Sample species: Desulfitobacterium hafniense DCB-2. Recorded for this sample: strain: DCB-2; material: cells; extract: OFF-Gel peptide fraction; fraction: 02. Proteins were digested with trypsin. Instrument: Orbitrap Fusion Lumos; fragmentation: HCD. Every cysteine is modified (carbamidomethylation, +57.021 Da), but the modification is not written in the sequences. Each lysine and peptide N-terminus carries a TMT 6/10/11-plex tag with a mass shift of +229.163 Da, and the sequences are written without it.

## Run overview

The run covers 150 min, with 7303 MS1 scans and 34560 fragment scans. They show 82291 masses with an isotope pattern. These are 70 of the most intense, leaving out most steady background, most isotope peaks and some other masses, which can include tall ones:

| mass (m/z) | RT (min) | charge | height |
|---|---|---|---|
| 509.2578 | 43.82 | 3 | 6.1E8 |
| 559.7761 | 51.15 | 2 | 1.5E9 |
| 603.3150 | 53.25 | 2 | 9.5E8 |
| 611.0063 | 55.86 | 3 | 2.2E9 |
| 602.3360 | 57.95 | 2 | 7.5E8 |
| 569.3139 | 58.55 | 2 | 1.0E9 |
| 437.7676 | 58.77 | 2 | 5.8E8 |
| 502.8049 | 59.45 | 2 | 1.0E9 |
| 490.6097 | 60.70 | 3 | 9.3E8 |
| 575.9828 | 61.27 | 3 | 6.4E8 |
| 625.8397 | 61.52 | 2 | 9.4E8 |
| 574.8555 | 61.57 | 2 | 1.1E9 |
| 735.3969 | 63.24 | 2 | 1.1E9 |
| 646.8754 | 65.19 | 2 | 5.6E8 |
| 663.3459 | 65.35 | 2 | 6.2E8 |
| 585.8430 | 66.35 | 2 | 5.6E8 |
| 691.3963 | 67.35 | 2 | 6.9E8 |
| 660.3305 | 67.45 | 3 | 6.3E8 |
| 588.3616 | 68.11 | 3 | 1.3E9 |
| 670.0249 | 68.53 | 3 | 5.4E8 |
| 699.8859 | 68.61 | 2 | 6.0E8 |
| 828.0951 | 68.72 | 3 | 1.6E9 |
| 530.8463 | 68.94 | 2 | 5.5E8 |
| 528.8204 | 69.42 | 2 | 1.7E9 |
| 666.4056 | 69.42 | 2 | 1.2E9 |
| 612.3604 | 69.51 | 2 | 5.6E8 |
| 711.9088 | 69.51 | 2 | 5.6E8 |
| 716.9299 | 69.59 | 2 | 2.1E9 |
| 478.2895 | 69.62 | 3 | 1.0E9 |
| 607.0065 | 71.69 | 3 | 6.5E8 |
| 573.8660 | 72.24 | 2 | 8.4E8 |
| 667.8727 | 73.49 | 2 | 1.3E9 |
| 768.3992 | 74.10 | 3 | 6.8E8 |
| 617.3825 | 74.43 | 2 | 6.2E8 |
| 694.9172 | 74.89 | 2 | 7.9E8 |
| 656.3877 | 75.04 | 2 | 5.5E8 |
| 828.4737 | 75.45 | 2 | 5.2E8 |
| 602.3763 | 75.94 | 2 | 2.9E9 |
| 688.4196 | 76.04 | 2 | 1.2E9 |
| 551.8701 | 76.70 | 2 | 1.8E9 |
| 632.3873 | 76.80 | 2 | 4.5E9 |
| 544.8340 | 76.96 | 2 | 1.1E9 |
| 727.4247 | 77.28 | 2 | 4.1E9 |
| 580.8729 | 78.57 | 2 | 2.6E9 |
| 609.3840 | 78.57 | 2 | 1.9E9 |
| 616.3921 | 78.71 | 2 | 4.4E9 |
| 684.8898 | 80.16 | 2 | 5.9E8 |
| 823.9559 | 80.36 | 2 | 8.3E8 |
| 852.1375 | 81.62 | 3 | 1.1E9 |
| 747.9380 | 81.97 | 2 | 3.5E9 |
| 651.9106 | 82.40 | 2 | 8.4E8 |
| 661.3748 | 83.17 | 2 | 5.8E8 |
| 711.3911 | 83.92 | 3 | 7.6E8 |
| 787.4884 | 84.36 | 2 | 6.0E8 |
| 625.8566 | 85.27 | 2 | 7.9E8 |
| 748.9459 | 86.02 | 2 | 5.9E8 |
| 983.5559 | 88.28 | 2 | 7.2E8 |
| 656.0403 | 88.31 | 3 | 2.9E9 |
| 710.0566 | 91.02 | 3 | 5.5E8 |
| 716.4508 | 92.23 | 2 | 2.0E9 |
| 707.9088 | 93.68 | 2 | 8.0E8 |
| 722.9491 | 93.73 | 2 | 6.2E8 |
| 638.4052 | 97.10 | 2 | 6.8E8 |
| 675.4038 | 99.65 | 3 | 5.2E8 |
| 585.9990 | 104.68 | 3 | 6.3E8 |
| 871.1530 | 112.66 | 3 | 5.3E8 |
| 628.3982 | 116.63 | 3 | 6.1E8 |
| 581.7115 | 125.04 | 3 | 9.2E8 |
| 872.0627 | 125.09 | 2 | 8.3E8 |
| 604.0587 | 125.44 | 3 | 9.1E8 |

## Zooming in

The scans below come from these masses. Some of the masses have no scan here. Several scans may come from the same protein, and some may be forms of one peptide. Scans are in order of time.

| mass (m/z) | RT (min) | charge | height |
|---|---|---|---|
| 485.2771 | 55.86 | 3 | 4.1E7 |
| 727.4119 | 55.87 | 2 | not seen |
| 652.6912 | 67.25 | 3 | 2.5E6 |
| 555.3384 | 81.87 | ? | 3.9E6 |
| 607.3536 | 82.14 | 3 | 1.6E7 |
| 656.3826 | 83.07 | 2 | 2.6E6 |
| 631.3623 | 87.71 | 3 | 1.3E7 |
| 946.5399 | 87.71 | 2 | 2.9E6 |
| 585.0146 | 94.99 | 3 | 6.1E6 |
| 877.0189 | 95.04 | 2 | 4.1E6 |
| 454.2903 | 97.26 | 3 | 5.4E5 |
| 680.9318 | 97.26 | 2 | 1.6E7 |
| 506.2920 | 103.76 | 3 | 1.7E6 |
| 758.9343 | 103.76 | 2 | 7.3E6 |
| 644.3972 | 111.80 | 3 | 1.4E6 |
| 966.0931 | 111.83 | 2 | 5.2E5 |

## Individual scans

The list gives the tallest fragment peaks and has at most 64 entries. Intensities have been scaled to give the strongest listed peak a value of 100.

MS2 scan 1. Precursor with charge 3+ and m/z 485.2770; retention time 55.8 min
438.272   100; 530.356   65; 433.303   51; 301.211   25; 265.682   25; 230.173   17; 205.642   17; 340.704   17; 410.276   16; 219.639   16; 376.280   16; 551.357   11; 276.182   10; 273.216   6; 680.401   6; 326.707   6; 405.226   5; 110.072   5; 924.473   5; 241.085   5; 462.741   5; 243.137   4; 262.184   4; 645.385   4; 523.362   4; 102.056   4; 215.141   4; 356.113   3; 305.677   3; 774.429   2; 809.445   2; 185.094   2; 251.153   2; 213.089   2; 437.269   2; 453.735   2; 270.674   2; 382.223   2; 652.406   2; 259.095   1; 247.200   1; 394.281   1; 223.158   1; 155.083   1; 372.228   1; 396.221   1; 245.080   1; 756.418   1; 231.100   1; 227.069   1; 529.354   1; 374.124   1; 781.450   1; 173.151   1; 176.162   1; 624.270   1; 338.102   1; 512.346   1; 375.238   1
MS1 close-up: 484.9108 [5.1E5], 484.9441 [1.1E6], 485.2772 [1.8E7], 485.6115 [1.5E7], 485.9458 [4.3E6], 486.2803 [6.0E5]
ID: AHLEEDPGK (secure, 99%)
From: Aspartyl/glutamyl-tRNA(Asn/Gln) amidotransferase subunit B (gatB, B8FXM2)
Fragment ions:
438.272   100 "b2"; 530.356   65 "y3"; 433.303   51 "y2"; 301.211   25 "b1"; 265.682   25 "y3²⁺"; 230.173   17 "whole tag"; 205.642   17 "none"; 340.704   17 "b4²⁺"; 410.276   16 "a2"; 219.639   16 "b2²⁺"; 376.280   16 "y1"; 551.357   11 "b3"; 276.182   10 "b3²⁺"; 273.216   6 "a1"; 680.401   6 "b4"; 326.707   6 "none"; 405.226   5 "b5²⁺"; 110.072   5 "imm(H)"; 924.473   5 "b6"; 241.085   5 "EE-H2O internal"; 462.741   5 "b6²⁺"; 243.137   4 "LE internal"; 262.184   4 "none"; 645.385   4 "y4"; 523.362   4 "a3"; 102.056   4 "imm(E)"; 215.141   4 "LE-CO internal"; 356.113   3 "EED-H2O internal"; 305.677   3 "none"; 774.429   2 "y5"; 809.445   2 "b5"; 185.094   2 "DP-CO internal"; 251.153   2 "HL internal"; 213.089   2 "DP internal"; 437.269   2 "none"; 453.735   2 "b6-H2O²⁺"; 270.674   2 "none"; 382.223   2 "none"; 652.406   2 "a4"; 259.095   1 "EE internal"; 247.200   1 "none"; 394.281   1 "none"; 223.158   1 "HL-CO internal"; 155.083   1 "PG internal"; 372.228   1 "none"; 396.221   1 "b5-H2O²⁺"; 245.080   1 "ED internal"; 756.418   1 "y5-H2O"; 231.100   1 "EE-CO internal"; 227.069   1 "ED-H2O internal"; 529.354   1 "none"; 374.124   1 "EED internal"; 781.450   1 "a5"; 173.151   1 "none"; 176.162   1 "none"; 624.270   1 "none"; 338.102   1 "none"; 512.346   1 "y3-H2O"; 375.238   1 "none"

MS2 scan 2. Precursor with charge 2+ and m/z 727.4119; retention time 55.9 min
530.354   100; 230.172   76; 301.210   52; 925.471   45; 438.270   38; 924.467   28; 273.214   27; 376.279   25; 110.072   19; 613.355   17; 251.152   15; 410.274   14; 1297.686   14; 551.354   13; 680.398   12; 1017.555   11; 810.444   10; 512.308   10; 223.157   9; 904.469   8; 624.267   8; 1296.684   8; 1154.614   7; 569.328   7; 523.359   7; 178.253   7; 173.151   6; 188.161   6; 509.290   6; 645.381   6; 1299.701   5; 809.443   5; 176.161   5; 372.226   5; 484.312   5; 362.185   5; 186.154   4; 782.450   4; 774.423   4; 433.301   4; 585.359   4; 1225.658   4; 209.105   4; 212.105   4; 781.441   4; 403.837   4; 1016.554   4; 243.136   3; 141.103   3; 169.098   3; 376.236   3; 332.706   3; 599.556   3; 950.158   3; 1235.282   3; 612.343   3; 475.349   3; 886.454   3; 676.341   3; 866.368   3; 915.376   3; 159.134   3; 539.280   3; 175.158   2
The same neutral mass as scan 1, in a different charge state and at about the same time. Recurring here: that scan's b4, b5, b6, y1, y2, y3, y4 and y5.
ID: AHLEEDPGK (secure, 99%)
From: Aspartyl/glutamyl-tRNA(Asn/Gln) amidotransferase subunit B (gatB, B8FXM2)
Fragment ions:
530.354   100 "y3"; 230.172   76 "whole tag"; 301.210   52 "b1"; 925.471   45 "none"; 438.270   38 "b2"; 924.467   28 "b6"; 273.214   27 "a1"; 376.279   25 "y1"; 110.072   19 "imm(H)"; 613.355   17 "none"; 251.152   15 "HL internal"; 410.274   14 "a2"; 1297.686   14 "none"; 551.354   13 "b3"; 680.398   12 "b4"; 1017.555   11 "none"; 810.444   10 "none"; 512.308   10 "none"; 223.157   9 "HL-CO internal"; 904.469   8 "none"; 624.267   8 "none"; 1296.684   8 "none"; 1154.614   7 "none"; 569.328   7 "none"; 523.359   7 "a3"; 178.253   7 "none"; 173.151   6 "none"; 188.161   6 "none"; 509.290   6 "none"; 645.381   6 "y4"; 1299.701   5 "none"; 809.443   5 "b5"; 176.161   5 "none"; 372.226   5 "none"; 484.312   5 "none"; 362.185   5 "none"; 186.154   4 "none"; 782.450   4 "none"; 774.423   4 "y5"; 433.301   4 "y2"; 585.359   4 "none"; 1225.658   4 "none"; 209.105   4 "none"; 212.105   4 "none"; 781.441   4 "a5"; 403.837   4 "none"; 1016.554   4 "y7"; 243.136   3 "LE internal"; 141.103   3 "none"; 169.098   3 "none"; 376.236   3 "none"; 332.706   3 "none"; 599.556   3 "none"; 950.158   3 "none"; 1235.282   3 "none"; 612.343   3 "none"; 475.349   3 "none"; 886.454   3 "none"; 676.341   3 "none"; 866.368   3 "none"; 915.376   3 "none"; 159.134   3 "none"; 539.280   3 "none"; 175.158   2 "none"

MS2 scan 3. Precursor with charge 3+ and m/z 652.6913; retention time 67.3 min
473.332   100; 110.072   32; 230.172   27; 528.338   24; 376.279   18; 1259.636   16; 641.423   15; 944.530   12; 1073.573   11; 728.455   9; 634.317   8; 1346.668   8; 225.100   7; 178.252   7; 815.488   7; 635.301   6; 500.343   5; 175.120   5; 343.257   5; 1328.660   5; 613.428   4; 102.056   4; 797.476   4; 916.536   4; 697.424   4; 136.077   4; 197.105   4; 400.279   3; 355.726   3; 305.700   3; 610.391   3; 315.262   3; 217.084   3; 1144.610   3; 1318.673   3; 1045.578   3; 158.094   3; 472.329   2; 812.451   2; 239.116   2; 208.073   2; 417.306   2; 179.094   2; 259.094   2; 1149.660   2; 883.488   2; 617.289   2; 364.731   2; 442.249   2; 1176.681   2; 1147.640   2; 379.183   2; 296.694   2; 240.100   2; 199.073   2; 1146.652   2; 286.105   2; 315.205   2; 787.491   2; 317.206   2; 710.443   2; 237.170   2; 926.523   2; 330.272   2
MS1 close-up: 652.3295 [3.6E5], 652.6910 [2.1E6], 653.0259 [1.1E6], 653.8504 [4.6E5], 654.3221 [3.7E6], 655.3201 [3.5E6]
ID: LGQISSEEADSHPK (secure, 99%)
From: Protein serine/threonine phosphatase (Dhaf_3847, B8FS75)
Fragment ions:
473.332   100 "y2"; 110.072   32 "imm(H)"; 230.172   27 "whole tag"; 528.338   24 "b3"; 376.279   18 "y1"; 1259.636   16 "b10"; 641.423   15 "b4"; 944.530   12 "b7"; 1073.573   11 "b8"; 728.455   9 "b5"; 634.317   8 "none"; 1346.668   8 "b11"; 225.100   7 "SH internal"; 178.252   7 "none"; 815.488   7 "b6"; 635.301   6 "none"; 500.343   5 "a3"; 175.120   5 "none"; 343.257   5 "b1"; 1328.660   5 "b11-H2O"; 613.428   4 "a4"; 102.056   4 "imm(E)"; 797.476   4 "b6-H2O"; 916.536   4 "a7"; 697.424   4 "y4"; 136.077   4 "none"; 197.105   4 "SH-CO internal"; 400.279   3 "b2"; 355.726   3 "none"; 305.700   3 "y3²⁺"; 610.391   3 "y3"; 315.262   3 "a1"; 217.084   3 "SE internal"; 1144.610   3 "b9"; 1318.673   3 "a11"; 1045.578   3 "a8"; 158.094   3 "none"; 472.329   2 "none"; 812.451   2 "y5"; 239.116   2 "none"; 208.073   2 "none"; 417.306   2 "none"; 179.094   2 "none"; 259.094   2 "EE internal"; 1149.660   2 "none"; 883.488   2 "y6"; 617.289   2 "none"; 364.731   2 "none"; 442.249   2 "y6²⁺"; 1176.681   2 "none"; 1147.640   2 "none"; 379.183   2 "none"; 296.694   2 "none"; 240.100   2 "none"; 199.073   2 "SE-H2O internal"; 1146.652   2 "none"; 286.105   2 "none"; 315.205   2 "none"; 787.491   2 "a6"; 317.206   2 "none"; 710.443   2 "b5-H2O"; 237.170   2 "y2²⁺"; 926.523   2 "b7-H2O"; 330.272   2 "none"

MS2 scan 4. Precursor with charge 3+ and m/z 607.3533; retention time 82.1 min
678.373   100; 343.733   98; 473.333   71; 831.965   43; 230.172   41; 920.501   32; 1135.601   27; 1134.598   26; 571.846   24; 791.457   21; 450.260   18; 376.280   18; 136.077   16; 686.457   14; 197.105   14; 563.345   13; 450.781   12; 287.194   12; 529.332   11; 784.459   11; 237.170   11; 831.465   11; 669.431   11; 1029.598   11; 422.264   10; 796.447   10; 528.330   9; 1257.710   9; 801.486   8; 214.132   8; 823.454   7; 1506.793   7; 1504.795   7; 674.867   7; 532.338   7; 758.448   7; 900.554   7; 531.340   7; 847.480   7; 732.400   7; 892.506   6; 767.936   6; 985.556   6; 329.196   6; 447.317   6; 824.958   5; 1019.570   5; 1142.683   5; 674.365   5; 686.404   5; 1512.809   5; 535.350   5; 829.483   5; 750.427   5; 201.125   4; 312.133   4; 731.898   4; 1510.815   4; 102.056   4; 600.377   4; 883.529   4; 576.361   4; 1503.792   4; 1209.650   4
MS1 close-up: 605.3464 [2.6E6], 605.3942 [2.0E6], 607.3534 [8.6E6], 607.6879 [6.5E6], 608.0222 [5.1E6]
ID: GYLDIEVDGRPK (secure, 99%)
From: Aspartyl/glutamyl-tRNA(Asn/Gln) amidotransferase subunit B (gatB, B8FXM2)
Fragment ions:
678.373   100 "b4"; 343.733   98 "y4²⁺"; 473.333   71 "y2"; 831.965   43 "none"; 230.172   41 "whole tag"; 920.501   32 "b6"; 1135.601   27 "b8 iso1"; 1134.598   26 "b8"; 571.846   24 "y8²⁺"; 791.457   21 "b5"; 450.260   18 "b2"; 376.280   18 "y1"; 136.077   16 "imm(Y)"; 686.457   14 "y4"; 197.105   14 "none"; 563.345   13 "b3"; 450.781   12 "y6²⁺"; 287.194   12 "b1"; 529.332   11 "none"; 784.459   11 "y5-NH3"; 237.170   11 "y2²⁺"; 831.465   11 "none"; 669.431   11 "y4-NH3"; 1029.598   11 "y7"; 422.264   10 "a2"; 796.447   10 "none"; 528.330   9 "none"; 1257.710   9 "y9"; 801.486   8 "y5"; 214.132   8 "GR internal"; 823.454   7 "none"; 1506.793   7 "none"; 1504.795   7 "none"; 674.867   7 "b10²⁺ iso1"; 532.338   7 "none"; 758.448   7 "none"; 900.554   7 "y6"; 531.340   7 "none"; 847.480   7 "none"; 732.400   7 "none"; 892.506   6 "a6"; 767.936   6 "none"; 985.556   6 "none"; 329.196   6 "none"; 447.317   6 "none"; 824.958   5 "none"; 1019.570   5 "b7"; 1142.683   5 "y8"; 674.365   5 "b10²⁺"; 686.404   5 "none"; 1512.809   5 "none"; 535.350   5 "a3"; 829.483   5 "none"; 750.427   5 "none"; 201.125   4 "none"; 312.133   4 "none"; 731.898   4 "none"; 1510.815   4 "none"; 102.056   4 "imm(E)"; 600.377   4 "none"; 883.529   4 "y6-NH3"; 576.361   4 "none"; 1503.792   4 "none"; 1209.650   4 "none"

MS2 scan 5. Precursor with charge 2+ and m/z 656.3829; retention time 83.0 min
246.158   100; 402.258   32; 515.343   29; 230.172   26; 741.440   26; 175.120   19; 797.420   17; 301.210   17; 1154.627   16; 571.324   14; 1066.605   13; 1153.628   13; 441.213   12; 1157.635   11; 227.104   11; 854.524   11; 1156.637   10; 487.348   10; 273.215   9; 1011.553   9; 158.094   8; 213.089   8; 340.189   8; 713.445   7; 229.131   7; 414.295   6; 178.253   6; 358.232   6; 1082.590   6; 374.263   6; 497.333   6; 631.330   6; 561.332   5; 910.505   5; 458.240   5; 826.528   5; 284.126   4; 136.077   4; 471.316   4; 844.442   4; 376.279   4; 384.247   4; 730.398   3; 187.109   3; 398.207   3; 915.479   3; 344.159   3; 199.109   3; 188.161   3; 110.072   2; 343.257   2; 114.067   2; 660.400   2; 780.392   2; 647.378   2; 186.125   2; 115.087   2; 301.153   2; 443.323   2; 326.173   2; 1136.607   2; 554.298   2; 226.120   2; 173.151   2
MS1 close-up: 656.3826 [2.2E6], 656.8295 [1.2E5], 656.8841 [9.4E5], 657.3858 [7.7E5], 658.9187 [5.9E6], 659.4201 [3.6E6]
ID: ATLPELPDAR (secure, 99%)
From: Aspartyl/glutamyl-tRNA(Asn/Gln) amidotransferase subunit B (gatB, B8FXM2)
Fragment ions:
246.158   100 "y2"; 402.258   32 "b2"; 515.343   29 "b3"; 230.172   26 "whole tag"; 741.440   26 "b5"; 175.120   19 "y1"; 797.420   17 "y7"; 301.210   17 "b1"; 1154.627   16 "none"; 571.324   14 "y5"; 1066.605   13 "b8"; 1153.628   13 "none"; 441.213   12 "y4-NH3"; 1157.635   11 "none"; 227.104   11 "PE internal"; 854.524   11 "b6"; 1156.637   10 "none"; 487.348   10 "a3"; 273.215   9 "a1"; 1011.553   9 "y9"; 158.094   8 "y1-NH3"; 213.089   8 "PD internal"; 340.189   8 "LPE internal"; 713.445   7 "a5"; 229.131   7 "y2-NH3"; 414.295   6 "none"; 178.253   6 "none"; 358.232   6 "none"; 1082.590   6 "none"; 374.263   6 "a2"; 497.333   6 "b3-H2O"; 631.330   6 "none"; 561.332   5 "none"; 910.505   5 "y8"; 458.240   5 "y4"; 826.528   5 "a6"; 284.126   4 "PDA internal"; 136.077   4 "none"; 471.316   4 "none"; 844.442   4 "none"; 376.279   4 "none"; 384.247   4 "b2-H2O"; 730.398   3 "none"; 187.109   3 "none"; 398.207   3 "none"; 915.479   3 "none"; 344.159   3 "y3-NH3"; 199.109   3 "PE-CO internal"; 188.161   3 "none"; 110.072   2 "none"; 343.257   2 "none"; 114.067   2 "none"; 660.400   2 "none"; 780.392   2 "y7-NH3"; 647.378   2 "precursor-H2O²⁺"; 186.125   2 "none"; 115.087   2 "none"; 301.153   2 "none"; 443.323   2 "none"; 326.173   2 "LPD internal"; 1136.607   2 "none"; 554.298   2 "y5-NH3"; 226.120   2 "none"; 173.151   2 "none"

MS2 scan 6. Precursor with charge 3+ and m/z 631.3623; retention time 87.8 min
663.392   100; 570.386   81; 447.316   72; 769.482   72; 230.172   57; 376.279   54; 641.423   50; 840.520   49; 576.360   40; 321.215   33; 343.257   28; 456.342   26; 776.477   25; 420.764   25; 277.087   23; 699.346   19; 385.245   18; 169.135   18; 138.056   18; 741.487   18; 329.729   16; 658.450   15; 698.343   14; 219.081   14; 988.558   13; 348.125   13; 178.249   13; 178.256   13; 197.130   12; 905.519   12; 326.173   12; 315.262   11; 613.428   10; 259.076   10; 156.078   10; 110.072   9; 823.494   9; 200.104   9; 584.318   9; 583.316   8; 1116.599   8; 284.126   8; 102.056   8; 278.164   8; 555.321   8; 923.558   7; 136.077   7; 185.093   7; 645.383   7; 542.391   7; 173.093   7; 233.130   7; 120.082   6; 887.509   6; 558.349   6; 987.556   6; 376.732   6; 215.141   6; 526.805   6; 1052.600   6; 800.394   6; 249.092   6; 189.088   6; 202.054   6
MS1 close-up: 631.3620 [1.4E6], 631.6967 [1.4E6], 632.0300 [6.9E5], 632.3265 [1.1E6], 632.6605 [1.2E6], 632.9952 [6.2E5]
ID: LLNAQAM(ox)ELSEAK (secure, 99%)
From: Aspartyl/glutamyl-tRNA(Asn/Gln) amidotransferase subunit B (gatB, B8FXM2)
Fragment ions:
663.392   100 "y4"; 570.386   81 "b3"; 447.316   72 "y2"; 769.482   72 "b5"; 230.172   57 "whole tag"; 376.279   54 "y1"; 641.423   50 "b4"; 840.520   49 "b6"; 576.360   40 "y3"; 321.215   33 "none"; 343.257   28 "b1"; 456.342   26 "b2"; 776.477   25 "y5"; 420.764   25 "none"; 277.087   23 "M(ox)E internal"; 699.346   19 "none"; 385.245   18 "none"; 169.135   18 "none"; 138.056   18 "none"; 741.487   18 "a5"; 329.729   16 "none"; 658.450   15 "none"; 698.343   14 "none"; 219.081   14 "AM(ox) internal"; 988.558   13 "y7-CH4SO"; 348.125   13 "AM(ox)E internal"; 178.249   13 "none"; 178.256   13 "none"; 197.130   12 "none"; 905.519   12 "y6"; 326.173   12 "none"; 315.262   11 "a1"; 613.428   10 "a4"; 259.076   10 "M(ox)E-H2O internal"; 156.078   10 "none"; 110.072   9 "none"; 823.494   9 "b6-NH3"; 200.104   9 "AQ internal"; 584.318   9 "none"; 583.316   8 "none"; 1116.599   8 "b8"; 284.126   8 "none"; 102.056   8 "imm(E)"; 278.164   8 "none"; 555.321   8 "none"; 923.558   7 "b7-CH4SO"; 136.077   7 "none"; 185.093   7 "none"; 645.383   7 "y4-H2O"; 542.391   7 "a3"; 173.093   7 "none"; 233.130   7 "none"; 120.082   6 "none"; 887.509   6 "y6-H2O"; 558.349   6 "y3-H2O"; 987.556   6 "b7"; 376.732   6 "none"; 215.141   6 "none"; 526.805   6 "none"; 1052.600   6 "b8-CH4SO"; 800.394   6 "none"; 249.092   6 "M(ox)E-CO internal"; 189.088   6 "none"; 202.054   6 "none"

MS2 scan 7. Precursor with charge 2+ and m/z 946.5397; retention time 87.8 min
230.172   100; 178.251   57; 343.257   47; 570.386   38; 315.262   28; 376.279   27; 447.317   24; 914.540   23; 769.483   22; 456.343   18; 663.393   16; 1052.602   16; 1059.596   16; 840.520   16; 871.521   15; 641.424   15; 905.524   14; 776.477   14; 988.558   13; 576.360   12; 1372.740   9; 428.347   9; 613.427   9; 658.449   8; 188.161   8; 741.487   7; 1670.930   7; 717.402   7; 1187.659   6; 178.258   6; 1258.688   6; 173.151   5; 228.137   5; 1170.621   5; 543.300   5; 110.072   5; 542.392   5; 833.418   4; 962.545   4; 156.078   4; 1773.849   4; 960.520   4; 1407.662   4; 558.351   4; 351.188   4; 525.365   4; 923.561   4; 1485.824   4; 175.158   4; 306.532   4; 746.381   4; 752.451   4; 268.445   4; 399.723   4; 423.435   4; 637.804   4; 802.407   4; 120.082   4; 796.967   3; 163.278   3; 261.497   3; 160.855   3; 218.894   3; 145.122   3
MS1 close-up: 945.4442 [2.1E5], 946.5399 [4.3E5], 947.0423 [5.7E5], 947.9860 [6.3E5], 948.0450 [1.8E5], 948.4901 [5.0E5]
Same neutral mass as scan 6, in a different charge state and at about the same time. The peaks in common include scan 6's b5, b6, y1, y2, y3, y4, y5 and y6.
ID: LLNAQAM(ox)ELSEAK (secure, 99%)
From: Aspartyl/glutamyl-tRNA(Asn/Gln) amidotransferase subunit B (gatB, B8FXM2)
Fragment ions:
230.172   100 "whole tag"; 178.251   57 "none"; 343.257   47 "b1"; 570.386   38 "b3"; 315.262   28 "a1"; 376.279   27 "y1"; 447.317   24 "y2"; 914.540   23 "precursor-CH4SO²⁺"; 769.483   22 "b5"; 456.343   18 "b2"; 663.393   16 "y4"; 1052.602   16 "b8-CH4SO"; 1059.596   16 "y8-CH4SO"; 840.520   16 "b6"; 871.521   15 "none"; 641.424   15 "b4"; 905.524   14 "y6"; 776.477   14 "y5"; 988.558   13 "y7-CH4SO"; 576.360   12 "y3"; 1372.740   9 "y11-CH4SO"; 428.347   9 "a2"; 613.427   9 "a4"; 658.449   8 "none"; 188.161   8 "none"; 741.487   7 "a5"; 1670.930   7 "none"; 717.402   7 "none"; 1187.659   6 "y9-CH4SO"; 178.258   6 "none"; 1258.688   6 "y10-CH4SO"; 173.151   5 "none"; 228.137   5 "LN internal"; 1170.621   5 "none"; 543.300   5 "none"; 110.072   5 "none"; 542.392   5 "a3"; 833.418   4 "none"; 962.545   4 "none"; 156.078   4 "none"; 1773.849   4 "none"; 960.520   4 "none"; 1407.662   4 "none"; 558.351   4 "y3-H2O"; 351.188   4 "none"; 525.365   4 "none"; 923.561   4 "b7-CH4SO"; 1485.824   4 "y12-CH4SO"; 175.158   4 "none"; 306.532   4 "none"; 746.381   4 "none"; 752.451   4 "b5-NH3"; 268.445   4 "none"; 399.723   4 "none"; 423.435   4 "none"; 637.804   4 "none"; 802.407   4 "none"; 120.082   4 "none"; 796.967   3 "none"; 163.278   3 "none"; 261.497   3 "none"; 160.855   3 "none"; 218.894   3 "none"; 145.122   3 "none"

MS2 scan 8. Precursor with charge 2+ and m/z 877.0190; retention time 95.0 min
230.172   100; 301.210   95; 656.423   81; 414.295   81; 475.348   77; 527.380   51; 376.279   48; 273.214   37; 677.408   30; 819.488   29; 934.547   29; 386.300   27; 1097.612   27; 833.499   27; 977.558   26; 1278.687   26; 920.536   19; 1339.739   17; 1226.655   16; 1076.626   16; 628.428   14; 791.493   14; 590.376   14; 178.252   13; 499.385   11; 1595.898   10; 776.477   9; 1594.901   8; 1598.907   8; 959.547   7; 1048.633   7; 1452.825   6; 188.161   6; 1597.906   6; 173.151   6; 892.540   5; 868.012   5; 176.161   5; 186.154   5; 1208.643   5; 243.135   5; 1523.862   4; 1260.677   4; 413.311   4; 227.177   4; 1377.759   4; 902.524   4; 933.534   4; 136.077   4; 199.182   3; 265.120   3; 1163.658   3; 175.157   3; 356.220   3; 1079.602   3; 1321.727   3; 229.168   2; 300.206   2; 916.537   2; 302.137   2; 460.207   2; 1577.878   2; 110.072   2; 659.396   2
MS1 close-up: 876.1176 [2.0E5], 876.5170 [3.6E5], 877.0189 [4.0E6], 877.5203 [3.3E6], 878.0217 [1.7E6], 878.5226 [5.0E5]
ID: AILEYTGVSDVK (secure, 99%)
From: Aspartyl/glutamyl-tRNA(Asn/Gln) amidotransferase subunit B (gatB, B8FXM2)
Fragment ions:
230.172   100 "whole tag"; 301.210   95 "b1"; 656.423   81 "b4"; 414.295   81 "b2"; 475.348   77 "y2"; 527.380   51 "b3"; 376.279   48 "y1"; 273.214   37 "a1"; 677.408   30 "y4"; 819.488   29 "b5"; 934.547   29 "y7"; 386.300   27 "a2"; 1097.612   27 "y8"; 833.499   27 "y6"; 977.558   26 "b7"; 1278.687   26 "b10"; 920.536   19 "b6"; 1339.739   17 "y10"; 1226.655   16 "y9"; 1076.626   16 "b8"; 628.428   14 "a4"; 791.493   14 "a5"; 590.376   14 "y3"; 178.252   13 "none"; 499.385   11 "a3"; 1595.898   10 "none"; 776.477   9 "y5"; 1594.901   8 "none"; 1598.907   8 "none"; 959.547   7 "b7-H2O"; 1048.633   7 "a8"; 1452.825   6 "y11"; 188.161   6 "none"; 1597.906   6 "none"; 173.151   6 "none"; 892.540   5 "a6"; 868.012   5 "precursor-H2O²⁺"; 176.161   5 "none"; 186.154   5 "none"; 1208.643   5 "y9-H2O"; 243.135   5 "LE internal"; 1523.862   4 "none"; 1260.677   4 "b10-H2O"; 413.311   4 "none"; 227.177   4 "IL internal"; 1377.759   4 "b11"; 902.524   4 "b6-H2O"; 933.534   4 "none"; 136.077   4 "imm(Y)"; 199.182   3 "IL-CO internal"; 265.120   3 "YT internal"; 1163.658   3 "b9"; 175.157   3 "none"; 356.220   3 "ILE internal"; 1079.602   3 "y8-H2O"; 1321.727   3 "y10-H2O"; 229.168   2 "none"; 300.206   2 "none"; 916.537   2 "y7-H2O"; 302.137   2 "VSD internal"; 460.207   2 "none"; 1577.878   2 "none"; 110.072   2 "none"; 659.396   2 "y4-H2O"

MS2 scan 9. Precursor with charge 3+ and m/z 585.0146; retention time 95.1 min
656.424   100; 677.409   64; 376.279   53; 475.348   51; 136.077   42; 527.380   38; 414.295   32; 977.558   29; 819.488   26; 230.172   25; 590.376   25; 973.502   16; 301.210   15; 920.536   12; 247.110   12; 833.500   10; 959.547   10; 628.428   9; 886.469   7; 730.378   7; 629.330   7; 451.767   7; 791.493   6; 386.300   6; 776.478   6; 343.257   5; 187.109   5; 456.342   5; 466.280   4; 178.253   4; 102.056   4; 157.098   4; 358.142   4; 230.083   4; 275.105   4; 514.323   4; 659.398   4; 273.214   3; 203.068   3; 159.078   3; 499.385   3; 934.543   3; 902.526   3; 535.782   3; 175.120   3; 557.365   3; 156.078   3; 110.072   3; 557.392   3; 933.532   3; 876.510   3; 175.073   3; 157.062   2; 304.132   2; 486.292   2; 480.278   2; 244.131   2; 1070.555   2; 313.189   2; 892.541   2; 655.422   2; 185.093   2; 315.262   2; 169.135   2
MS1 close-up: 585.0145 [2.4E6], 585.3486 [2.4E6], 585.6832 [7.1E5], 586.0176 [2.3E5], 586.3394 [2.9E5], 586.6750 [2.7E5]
Same neutral mass as scan 8, in a different charge state and at about the same time. The peaks in common include scan 8's b7, y1, y2, y3, y4, y5, y6 and y7.
ID: AILEYTGVSDVK (secure, 99%)
From: Aspartyl/glutamyl-tRNA(Asn/Gln) amidotransferase subunit B (gatB, B8FXM2)
Fragment ions:
656.424   100 "b4"; 677.409   64 "y4"; 376.279   53 "y1"; 475.348   51 "y2"; 136.077   42 "imm(Y)"; 527.380   38 "b3"; 414.295   32 "b2"; 977.558   29 "b7"; 819.488   26 "b5"; 230.172   25 "whole tag"; 590.376   25 "y3"; 973.502   16 "none"; 301.210   15 "b1"; 920.536   12 "b6"; 247.110   12 "none"; 833.500   10 "y6"; 959.547   10 "b7-H2O"; 628.428   9 "a4"; 886.469   7 "none"; 730.378   7 "none"; 629.330   7 "none"; 451.767   7 "none"; 791.493   6 "a5"; 386.300   6 "a2"; 776.478   6 "y5"; 343.257   5 "none"; 187.109   5 "VS internal"; 456.342   5 "none"; 466.280   4 "none"; 178.253   4 "none"; 102.056   4 "imm(E)"; 157.098   4 "GV internal"; 358.142   4 "none"; 230.083   4 "none"; 275.105   4 "none"; 514.323   4 "none"; 659.398   4 "y4-H2O"; 273.214   3 "a1"; 203.068   3 "SD internal"; 159.078   3 "TG internal"; 499.385   3 "a3"; 934.543   3 "y7"; 902.526   3 "b6-H2O"; 535.782   3 "none"; 175.120   3 "none"; 557.365   3 "none"; 156.078   3 "none"; 110.072   3 "none"; 557.392   3 "none"; 933.532   3 "none"; 876.510   3 "none"; 175.073   3 "SD-CO internal"; 157.062   2 "none"; 304.132   2 "none"; 486.292   2 "none"; 480.278   2 "none"; 244.131   2 "GVS internal"; 1070.555   2 "none"; 313.189   2 "none"; 892.541   2 "a6"; 655.422   2 "none"; 185.093   2 "none"; 315.262   2 "none"; 169.135   2 "none"

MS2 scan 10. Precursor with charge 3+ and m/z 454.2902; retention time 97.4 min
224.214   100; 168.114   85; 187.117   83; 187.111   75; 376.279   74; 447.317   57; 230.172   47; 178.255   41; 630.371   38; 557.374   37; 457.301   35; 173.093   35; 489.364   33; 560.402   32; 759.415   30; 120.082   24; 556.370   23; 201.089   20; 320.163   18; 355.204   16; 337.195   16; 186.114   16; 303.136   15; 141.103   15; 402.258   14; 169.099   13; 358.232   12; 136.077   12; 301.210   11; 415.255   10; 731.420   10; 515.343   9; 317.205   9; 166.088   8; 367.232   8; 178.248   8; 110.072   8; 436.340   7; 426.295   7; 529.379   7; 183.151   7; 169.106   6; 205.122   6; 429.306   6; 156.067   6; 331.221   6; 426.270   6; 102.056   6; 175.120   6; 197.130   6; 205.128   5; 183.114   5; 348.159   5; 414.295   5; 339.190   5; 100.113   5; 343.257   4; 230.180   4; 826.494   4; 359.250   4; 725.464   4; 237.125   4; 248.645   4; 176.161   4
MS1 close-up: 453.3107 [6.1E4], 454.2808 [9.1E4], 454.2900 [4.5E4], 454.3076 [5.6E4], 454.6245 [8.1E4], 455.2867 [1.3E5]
ID: TALDELIK (secure, 99%)
From: Protein serine/threonine phosphatase (Dhaf_3847, B8FS75)
Fragment ions:
224.214   100 "none"; 168.114   85 "none"; 187.117   83 "none"; 187.111   75 "none"; 376.279   74 "y1"; 447.317   57 "none"; 230.172   47 "whole tag"; 178.255   41 "none"; 630.371   38 "b4"; 557.374   37 "none"; 457.301   35 "none"; 173.093   35 "none"; 489.364   33 "y2"; 560.402   32 "none"; 759.415   30 "b5"; 120.082   24 "none"; 556.370   23 "none"; 201.089   20 "none"; 320.163   18 "none"; 355.204   16 "none"; 337.195   16 "none"; 186.114   16 "none"; 303.136   15 "none"; 141.103   15 "none"; 402.258   14 "b2"; 169.099   13 "none"; 358.232   12 "none"; 136.077   12 "none"; 301.210   11 "none"; 415.255   10 "y5-NH3²⁺"; 731.420   10 "a5"; 515.343   9 "b3"; 317.205   9 "none"; 166.088   8 "none"; 367.232   8 "none"; 178.248   8 "none"; 110.072   8 "none"; 436.340   7 "none"; 426.295   7 "none"; 529.379   7 "none"; 183.151   7 "none"; 169.106   6 "none"; 205.122   6 "none"; 429.306   6 "none"; 156.067   6 "none"; 331.221   6 "b1"; 426.270   6 "none"; 102.056   6 "imm(E)"; 175.120   6 "none"; 197.130   6 "none"; 205.128   5 "none"; 183.114   5 "none"; 348.159   5 "none"; 414.295   5 "none"; 339.190   5 "none"; 100.113   5 "none"; 343.257   4 "none"; 230.180   4 "none"; 826.494   4 "none"; 359.250   4 "y1-NH3"; 725.464   4 "none"; 237.125   4 "none"; 248.645   4 "none"; 176.161   4 "none"

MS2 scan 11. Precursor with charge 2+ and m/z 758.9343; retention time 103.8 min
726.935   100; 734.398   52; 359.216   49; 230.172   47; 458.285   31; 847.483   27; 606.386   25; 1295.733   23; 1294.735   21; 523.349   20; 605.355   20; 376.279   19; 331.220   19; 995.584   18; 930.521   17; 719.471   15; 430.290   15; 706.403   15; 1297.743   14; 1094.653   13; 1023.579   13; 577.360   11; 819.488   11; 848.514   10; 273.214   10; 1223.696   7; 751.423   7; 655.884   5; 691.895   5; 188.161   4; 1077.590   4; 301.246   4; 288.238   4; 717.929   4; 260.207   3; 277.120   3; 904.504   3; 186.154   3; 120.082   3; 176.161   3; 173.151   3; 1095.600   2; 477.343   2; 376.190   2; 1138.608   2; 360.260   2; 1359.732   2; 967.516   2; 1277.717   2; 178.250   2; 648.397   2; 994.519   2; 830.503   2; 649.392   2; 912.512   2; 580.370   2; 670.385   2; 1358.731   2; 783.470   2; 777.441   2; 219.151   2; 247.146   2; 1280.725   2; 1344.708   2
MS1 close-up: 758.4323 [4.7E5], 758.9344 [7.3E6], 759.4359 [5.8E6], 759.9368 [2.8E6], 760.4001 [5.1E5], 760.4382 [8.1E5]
ID: EVFELM(ox)FK (secure, 99%)
From: Aspartyl/glutamyl-tRNA(Asn/Gln) amidotransferase subunit B (gatB, B8FXM2)
Fragment ions:
726.935   100 "precursor-CH4SO²⁺"; 734.398   52 "b4"; 359.216   49 "b1"; 230.172   47 "whole tag"; 458.285   31 "b2"; 847.483   27 "b5"; 606.386   25 "y3-CH4SO"; 1295.733   23 "none"; 1294.735   21 "none"; 523.349   20 "y2"; 605.355   20 "b3"; 376.279   19 "y1"; 331.220   19 "a1"; 995.584   18 "y6-CH4SO"; 930.521   17 "b6-CH4SO"; 719.471   15 "y4-CH4SO"; 430.290   15 "a2"; 706.403   15 "a4"; 1297.743   14 "none"; 1094.653   13 "y7-CH4SO"; 1023.579   13 "none"; 577.360   11 "a3"; 819.488   11 "a5"; 848.514   10 "y5-CH4SO"; 273.214   10 "none"; 1223.696   7 "none"; 751.423   7 "none"; 655.884   5 "none"; 691.895   5 "none"; 188.161   4 "none"; 1077.590   4 "b7-CH4SO"; 301.246   4 "none"; 288.238   4 "none"; 717.929   4 "none"; 260.207   3 "none"; 277.120   3 "none"; 904.504   3 "none"; 186.154   3 "none"; 120.082   3 "imm(F)"; 176.161   3 "none"; 173.151   3 "none"; 1095.600   2 "none"; 477.343   2 "none"; 376.190   2 "VFE internal"; 1138.608   2 "none"; 360.260   2 "none"; 1359.732   2 "none"; 967.516   2 "none"; 1277.717   2 "none"; 178.250   2 "none"; 648.397   2 "none"; 994.519   2 "b6"; 830.503   2 "none"; 649.392   2 "none"; 912.512   2 "y5"; 580.370   2 "none"; 670.385   2 "y3"; 1358.731   2 "none"; 783.470   2 "y4"; 777.441   2 "none"; 219.151   2 "none"; 247.146   2 "none"; 1280.725   2 "none"; 1344.708   2 "none"

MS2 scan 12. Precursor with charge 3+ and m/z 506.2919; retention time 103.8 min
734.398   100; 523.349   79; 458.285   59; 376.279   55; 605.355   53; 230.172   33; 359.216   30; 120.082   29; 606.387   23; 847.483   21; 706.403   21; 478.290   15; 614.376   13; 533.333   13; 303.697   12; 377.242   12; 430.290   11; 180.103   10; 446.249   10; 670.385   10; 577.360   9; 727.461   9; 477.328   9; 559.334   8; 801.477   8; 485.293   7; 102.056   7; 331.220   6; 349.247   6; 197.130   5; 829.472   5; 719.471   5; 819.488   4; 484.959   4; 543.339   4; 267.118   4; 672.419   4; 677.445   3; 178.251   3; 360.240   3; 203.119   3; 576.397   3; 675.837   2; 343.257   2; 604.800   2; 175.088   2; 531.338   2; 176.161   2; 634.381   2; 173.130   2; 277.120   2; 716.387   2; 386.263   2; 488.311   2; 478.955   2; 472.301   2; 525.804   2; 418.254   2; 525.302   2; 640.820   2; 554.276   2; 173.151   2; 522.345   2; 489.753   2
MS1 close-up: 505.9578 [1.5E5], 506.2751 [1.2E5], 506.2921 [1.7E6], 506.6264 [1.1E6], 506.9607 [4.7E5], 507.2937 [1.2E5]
The same neutral mass as scan 11, in a different charge state and at about the same time. Shared peaks include scan 11's b1, b2, b3, b4, b5, y1, y2 and y3.
ID: EVFELM(ox)FK (secure, 99%)
From: Aspartyl/glutamyl-tRNA(Asn/Gln) amidotransferase subunit B (gatB, B8FXM2)
Fragment ions:
734.398   100 "b4"; 523.349   79 "y2"; 458.285   59 "b2"; 376.279   55 "y1"; 605.355   53 "b3"; 230.172   33 "whole tag"; 359.216   30 "b1"; 120.082   29 "imm(F)"; 606.387   23 "y3-CH4SO"; 847.483   21 "b5"; 706.403   21 "a4"; 478.290   15 "none"; 614.376   13 "none"; 533.333   13 "none"; 303.697   12 "none"; 377.242   12 "none"; 430.290   11 "a2"; 180.103   10 "none"; 446.249   10 "none"; 670.385   10 "y3"; 577.360   9 "a3"; 727.461   9 "none"; 477.328   9 "none"; 559.334   8 "none"; 801.477   8 "none"; 485.293   7 "precursor-CH4SO³⁺ iso1"; 102.056   7 "imm(E)"; 331.220   6 "a1"; 349.247   6 "none"; 197.130   5 "none"; 829.472   5 "b5-H2O"; 719.471   5 "y4-CH4SO"; 819.488   4 "a5"; 484.959   4 "precursor-CH4SO³⁺"; 543.339   4 "none"; 267.118   4 "none"; 672.419   4 "none"; 677.445   3 "none"; 178.251   3 "none"; 360.240   3 "none"; 203.119   3 "none"; 576.397   3 "none"; 675.837   2 "none"; 343.257   2 "none"; 604.800   2 "none"; 175.088   2 "none"; 531.338   2 "none"; 176.161   2 "none"; 634.381   2 "none"; 173.130   2 "none"; 277.120   2 "FE internal"; 716.387   2 "b4-H2O"; 386.263   2 "none"; 488.311   2 "none"; 478.955   2 "none"; 472.301   2 "none"; 525.804   2 "none"; 418.254   2 "none"; 525.302   2 "none"; 640.820   2 "none"; 554.276   2 "none"; 173.151   2 "none"; 522.345   2 "none"; 489.753   2 "none"

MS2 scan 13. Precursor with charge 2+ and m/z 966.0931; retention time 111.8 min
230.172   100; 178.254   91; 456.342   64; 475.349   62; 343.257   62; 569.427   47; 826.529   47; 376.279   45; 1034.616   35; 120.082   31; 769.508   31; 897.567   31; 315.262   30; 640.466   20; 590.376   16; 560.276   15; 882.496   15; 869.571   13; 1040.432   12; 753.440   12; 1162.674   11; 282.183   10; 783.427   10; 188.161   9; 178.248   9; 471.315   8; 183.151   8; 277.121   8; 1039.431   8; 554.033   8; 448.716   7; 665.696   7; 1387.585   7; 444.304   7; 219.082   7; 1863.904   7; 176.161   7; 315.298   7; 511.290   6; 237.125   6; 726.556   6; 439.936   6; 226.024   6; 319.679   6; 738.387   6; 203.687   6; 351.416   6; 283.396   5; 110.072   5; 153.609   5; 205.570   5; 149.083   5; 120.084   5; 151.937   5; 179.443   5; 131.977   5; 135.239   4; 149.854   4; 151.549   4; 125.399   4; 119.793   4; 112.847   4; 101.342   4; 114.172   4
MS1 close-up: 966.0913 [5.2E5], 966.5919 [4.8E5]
ID: LLLAEGAPIAYDVK (secure, 99%)
From: Transcriptional regulator, GntR family (Dhaf_1606, B8FPD0)
Fragment ions:
230.172   100 "whole tag"; 178.254   91 "none"; 456.342   64 "b2"; 475.349   62 "y2"; 343.257   62 "b1"; 569.427   47 "b3"; 826.529   47 "b6"; 376.279   45 "y1"; 1034.616   35 "y7"; 120.082   31 "none"; 769.508   31 "b5"; 897.567   31 "b7"; 315.262   30 "a1"; 640.466   20 "b4"; 590.376   16 "y3"; 560.276   15 "PIAYD internal"; 882.496   15 "none"; 869.571   13 "a7"; 1040.432   12 "none"; 753.440   12 "y4"; 1162.674   11 "y9"; 282.183   10 "API internal"; 783.427   10 "none"; 188.161   9 "none"; 178.248   9 "none"; 471.315   8 "none"; 183.151   8 "none"; 277.121   8 "none"; 1039.431   8 "none"; 554.033   8 "none"; 448.716   7 "none"; 665.696   7 "none"; 1387.585   7 "none"; 444.304   7 "none"; 219.082   7 "none"; 1863.904   7 "none"; 176.161   7 "none"; 315.298   7 "none"; 511.290   6 "none"; 237.125   6 "none"; 726.556   6 "none"; 439.936   6 "none"; 226.024   6 "none"; 319.679   6 "none"; 738.387   6 "none"; 203.687   6 "none"; 351.416   6 "none"; 283.396   5 "none"; 110.072   5 "none"; 153.609   5 "none"; 205.570   5 "none"; 149.083   5 "none"; 120.084   5 "none"; 151.937   5 "none"; 179.443   5 "none"; 131.977   5 "none"; 135.239   4 "none"; 149.854   4 "none"; 151.549   4 "none"; 125.399   4 "none"; 119.793   4 "none"; 112.847   4 "none"; 101.342   4 "none"; 114.172   4 "none"

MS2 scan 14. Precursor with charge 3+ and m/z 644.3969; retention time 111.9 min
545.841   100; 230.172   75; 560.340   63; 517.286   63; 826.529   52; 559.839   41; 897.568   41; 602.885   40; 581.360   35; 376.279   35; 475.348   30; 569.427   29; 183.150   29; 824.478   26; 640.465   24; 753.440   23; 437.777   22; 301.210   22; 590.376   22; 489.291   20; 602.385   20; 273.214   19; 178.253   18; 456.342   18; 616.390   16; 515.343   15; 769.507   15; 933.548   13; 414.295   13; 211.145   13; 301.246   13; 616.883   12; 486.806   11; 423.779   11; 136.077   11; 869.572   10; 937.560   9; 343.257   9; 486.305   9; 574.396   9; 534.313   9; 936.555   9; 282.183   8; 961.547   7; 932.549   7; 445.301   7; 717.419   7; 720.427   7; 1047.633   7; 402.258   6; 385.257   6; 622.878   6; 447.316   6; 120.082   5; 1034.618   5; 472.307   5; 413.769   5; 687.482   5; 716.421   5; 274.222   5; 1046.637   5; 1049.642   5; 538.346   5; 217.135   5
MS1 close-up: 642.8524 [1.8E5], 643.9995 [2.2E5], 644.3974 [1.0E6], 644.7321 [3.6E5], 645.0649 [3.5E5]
Same neutral mass as scan 13, in a different charge state and at about the same time. Recurring here: scan 13's b5, b6, b7, y1, y2, y3, y4 and y7.
ID: LLLAEGAPIAYDVK (secure, 99%)
From: Transcriptional regulator, GntR family (Dhaf_1606, B8FPD0)
Fragment ions:
545.841   100 "none"; 230.172   75 "whole tag"; 560.340   63 "none"; 517.286   63 "none"; 826.529   52 "b6"; 559.839   41 "none"; 897.568   41 "b7"; 602.885   40 "none"; 581.360   35 "none"; 376.279   35 "y1"; 475.348   30 "y2"; 569.427   29 "b3"; 183.150   29 "none"; 824.478   26 "y5"; 640.465   24 "b4"; 753.440   23 "y4"; 437.777   22 "none"; 301.210   22 "none"; 590.376   22 "y3"; 489.291   20 "none"; 602.385   20 "none"; 273.214   19 "none"; 178.253   18 "none"; 456.342   18 "b2"; 616.390   16 "none"; 515.343   15 "none"; 769.507   15 "b5"; 933.548   13 "none"; 414.295   13 "none"; 211.145   13 "none"; 301.246   13 "none"; 616.883   12 "none"; 486.806   11 "none"; 423.779   11 "none"; 136.077   11 "imm(Y)"; 869.572   10 "a7"; 937.560   9 "y6"; 343.257   9 "b1"; 486.305   9 "none"; 574.396   9 "none"; 534.313   9 "none"; 936.555   9 "none"; 282.183   8 "API internal"; 961.547   7 "none"; 932.549   7 "none"; 445.301   7 "none"; 717.419   7 "none"; 720.427   7 "none"; 1047.633   7 "none"; 402.258   6 "none"; 385.257   6 "none"; 622.878   6 "none"; 447.316   6 "none"; 120.082   5 "none"; 1034.618   5 "y7"; 472.307   5 "none"; 413.769   5 "none"; 687.482   5 "none"; 716.421   5 "none"; 274.222   5 "none"; 1046.637   5 "none"; 1049.642   5 "none"; 538.346   5 "none"; 217.135   5 "none"

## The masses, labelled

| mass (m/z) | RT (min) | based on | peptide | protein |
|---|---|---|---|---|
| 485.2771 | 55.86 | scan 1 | AHLEEDPGK | gatB |
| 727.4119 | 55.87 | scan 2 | AHLEEDPGK | gatB |
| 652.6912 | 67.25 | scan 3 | LGQISSEEADSHPK | Protein serine/threonine phosphatase (B8FS75) |
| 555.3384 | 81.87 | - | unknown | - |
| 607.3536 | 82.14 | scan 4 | GYLDIEVDGRPK | gatB |
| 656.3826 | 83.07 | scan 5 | ATLPELPDAR | gatB |
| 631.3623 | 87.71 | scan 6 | LLNAQAM(ox)ELSEAK | gatB |
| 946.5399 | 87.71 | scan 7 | LLNAQAM(ox)ELSEAK | gatB |
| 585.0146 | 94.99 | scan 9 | AILEYTGVSDVK | gatB |
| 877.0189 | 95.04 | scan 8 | AILEYTGVSDVK | gatB |
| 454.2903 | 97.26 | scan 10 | TALDELIK | Protein serine/threonine phosphatase (B8FS75) |
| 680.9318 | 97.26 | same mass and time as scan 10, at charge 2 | TALDELIK | Protein serine/threonine phosphatase (B8FS75) |
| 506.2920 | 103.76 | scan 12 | EVFELM(ox)FK | gatB |
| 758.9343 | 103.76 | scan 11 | EVFELM(ox)FK | gatB |
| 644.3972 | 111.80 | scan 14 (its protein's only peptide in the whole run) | LLLAEGAPIAYDVK | Transcriptional regulator, GntR family (B8FPD0) (rests on one peptide) |
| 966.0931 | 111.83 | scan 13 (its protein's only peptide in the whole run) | LLLAEGAPIAYDVK | Transcriptional regulator, GntR family (B8FPD0) (rests on one peptide) |

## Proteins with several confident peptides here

- Scans 1, 2, 4, 5, 6, 7, 8, 9, 11 and 12: 6 peptides of Aspartyl/glutamyl-tRNA(Asn/Gln) amidotransferase subunit B (gatB, B8FXM2). These scans cover residues 104-115, 122-130, 179-190, 296-305, 357-369 and 394-401 of its 481 residues.
- Scans 3 and 10: 2 peptides of Protein serine/threonine phosphatase (Dhaf_3847, B8FS75). These scans cover residues 47-54 and 143-156 of its 239 residues.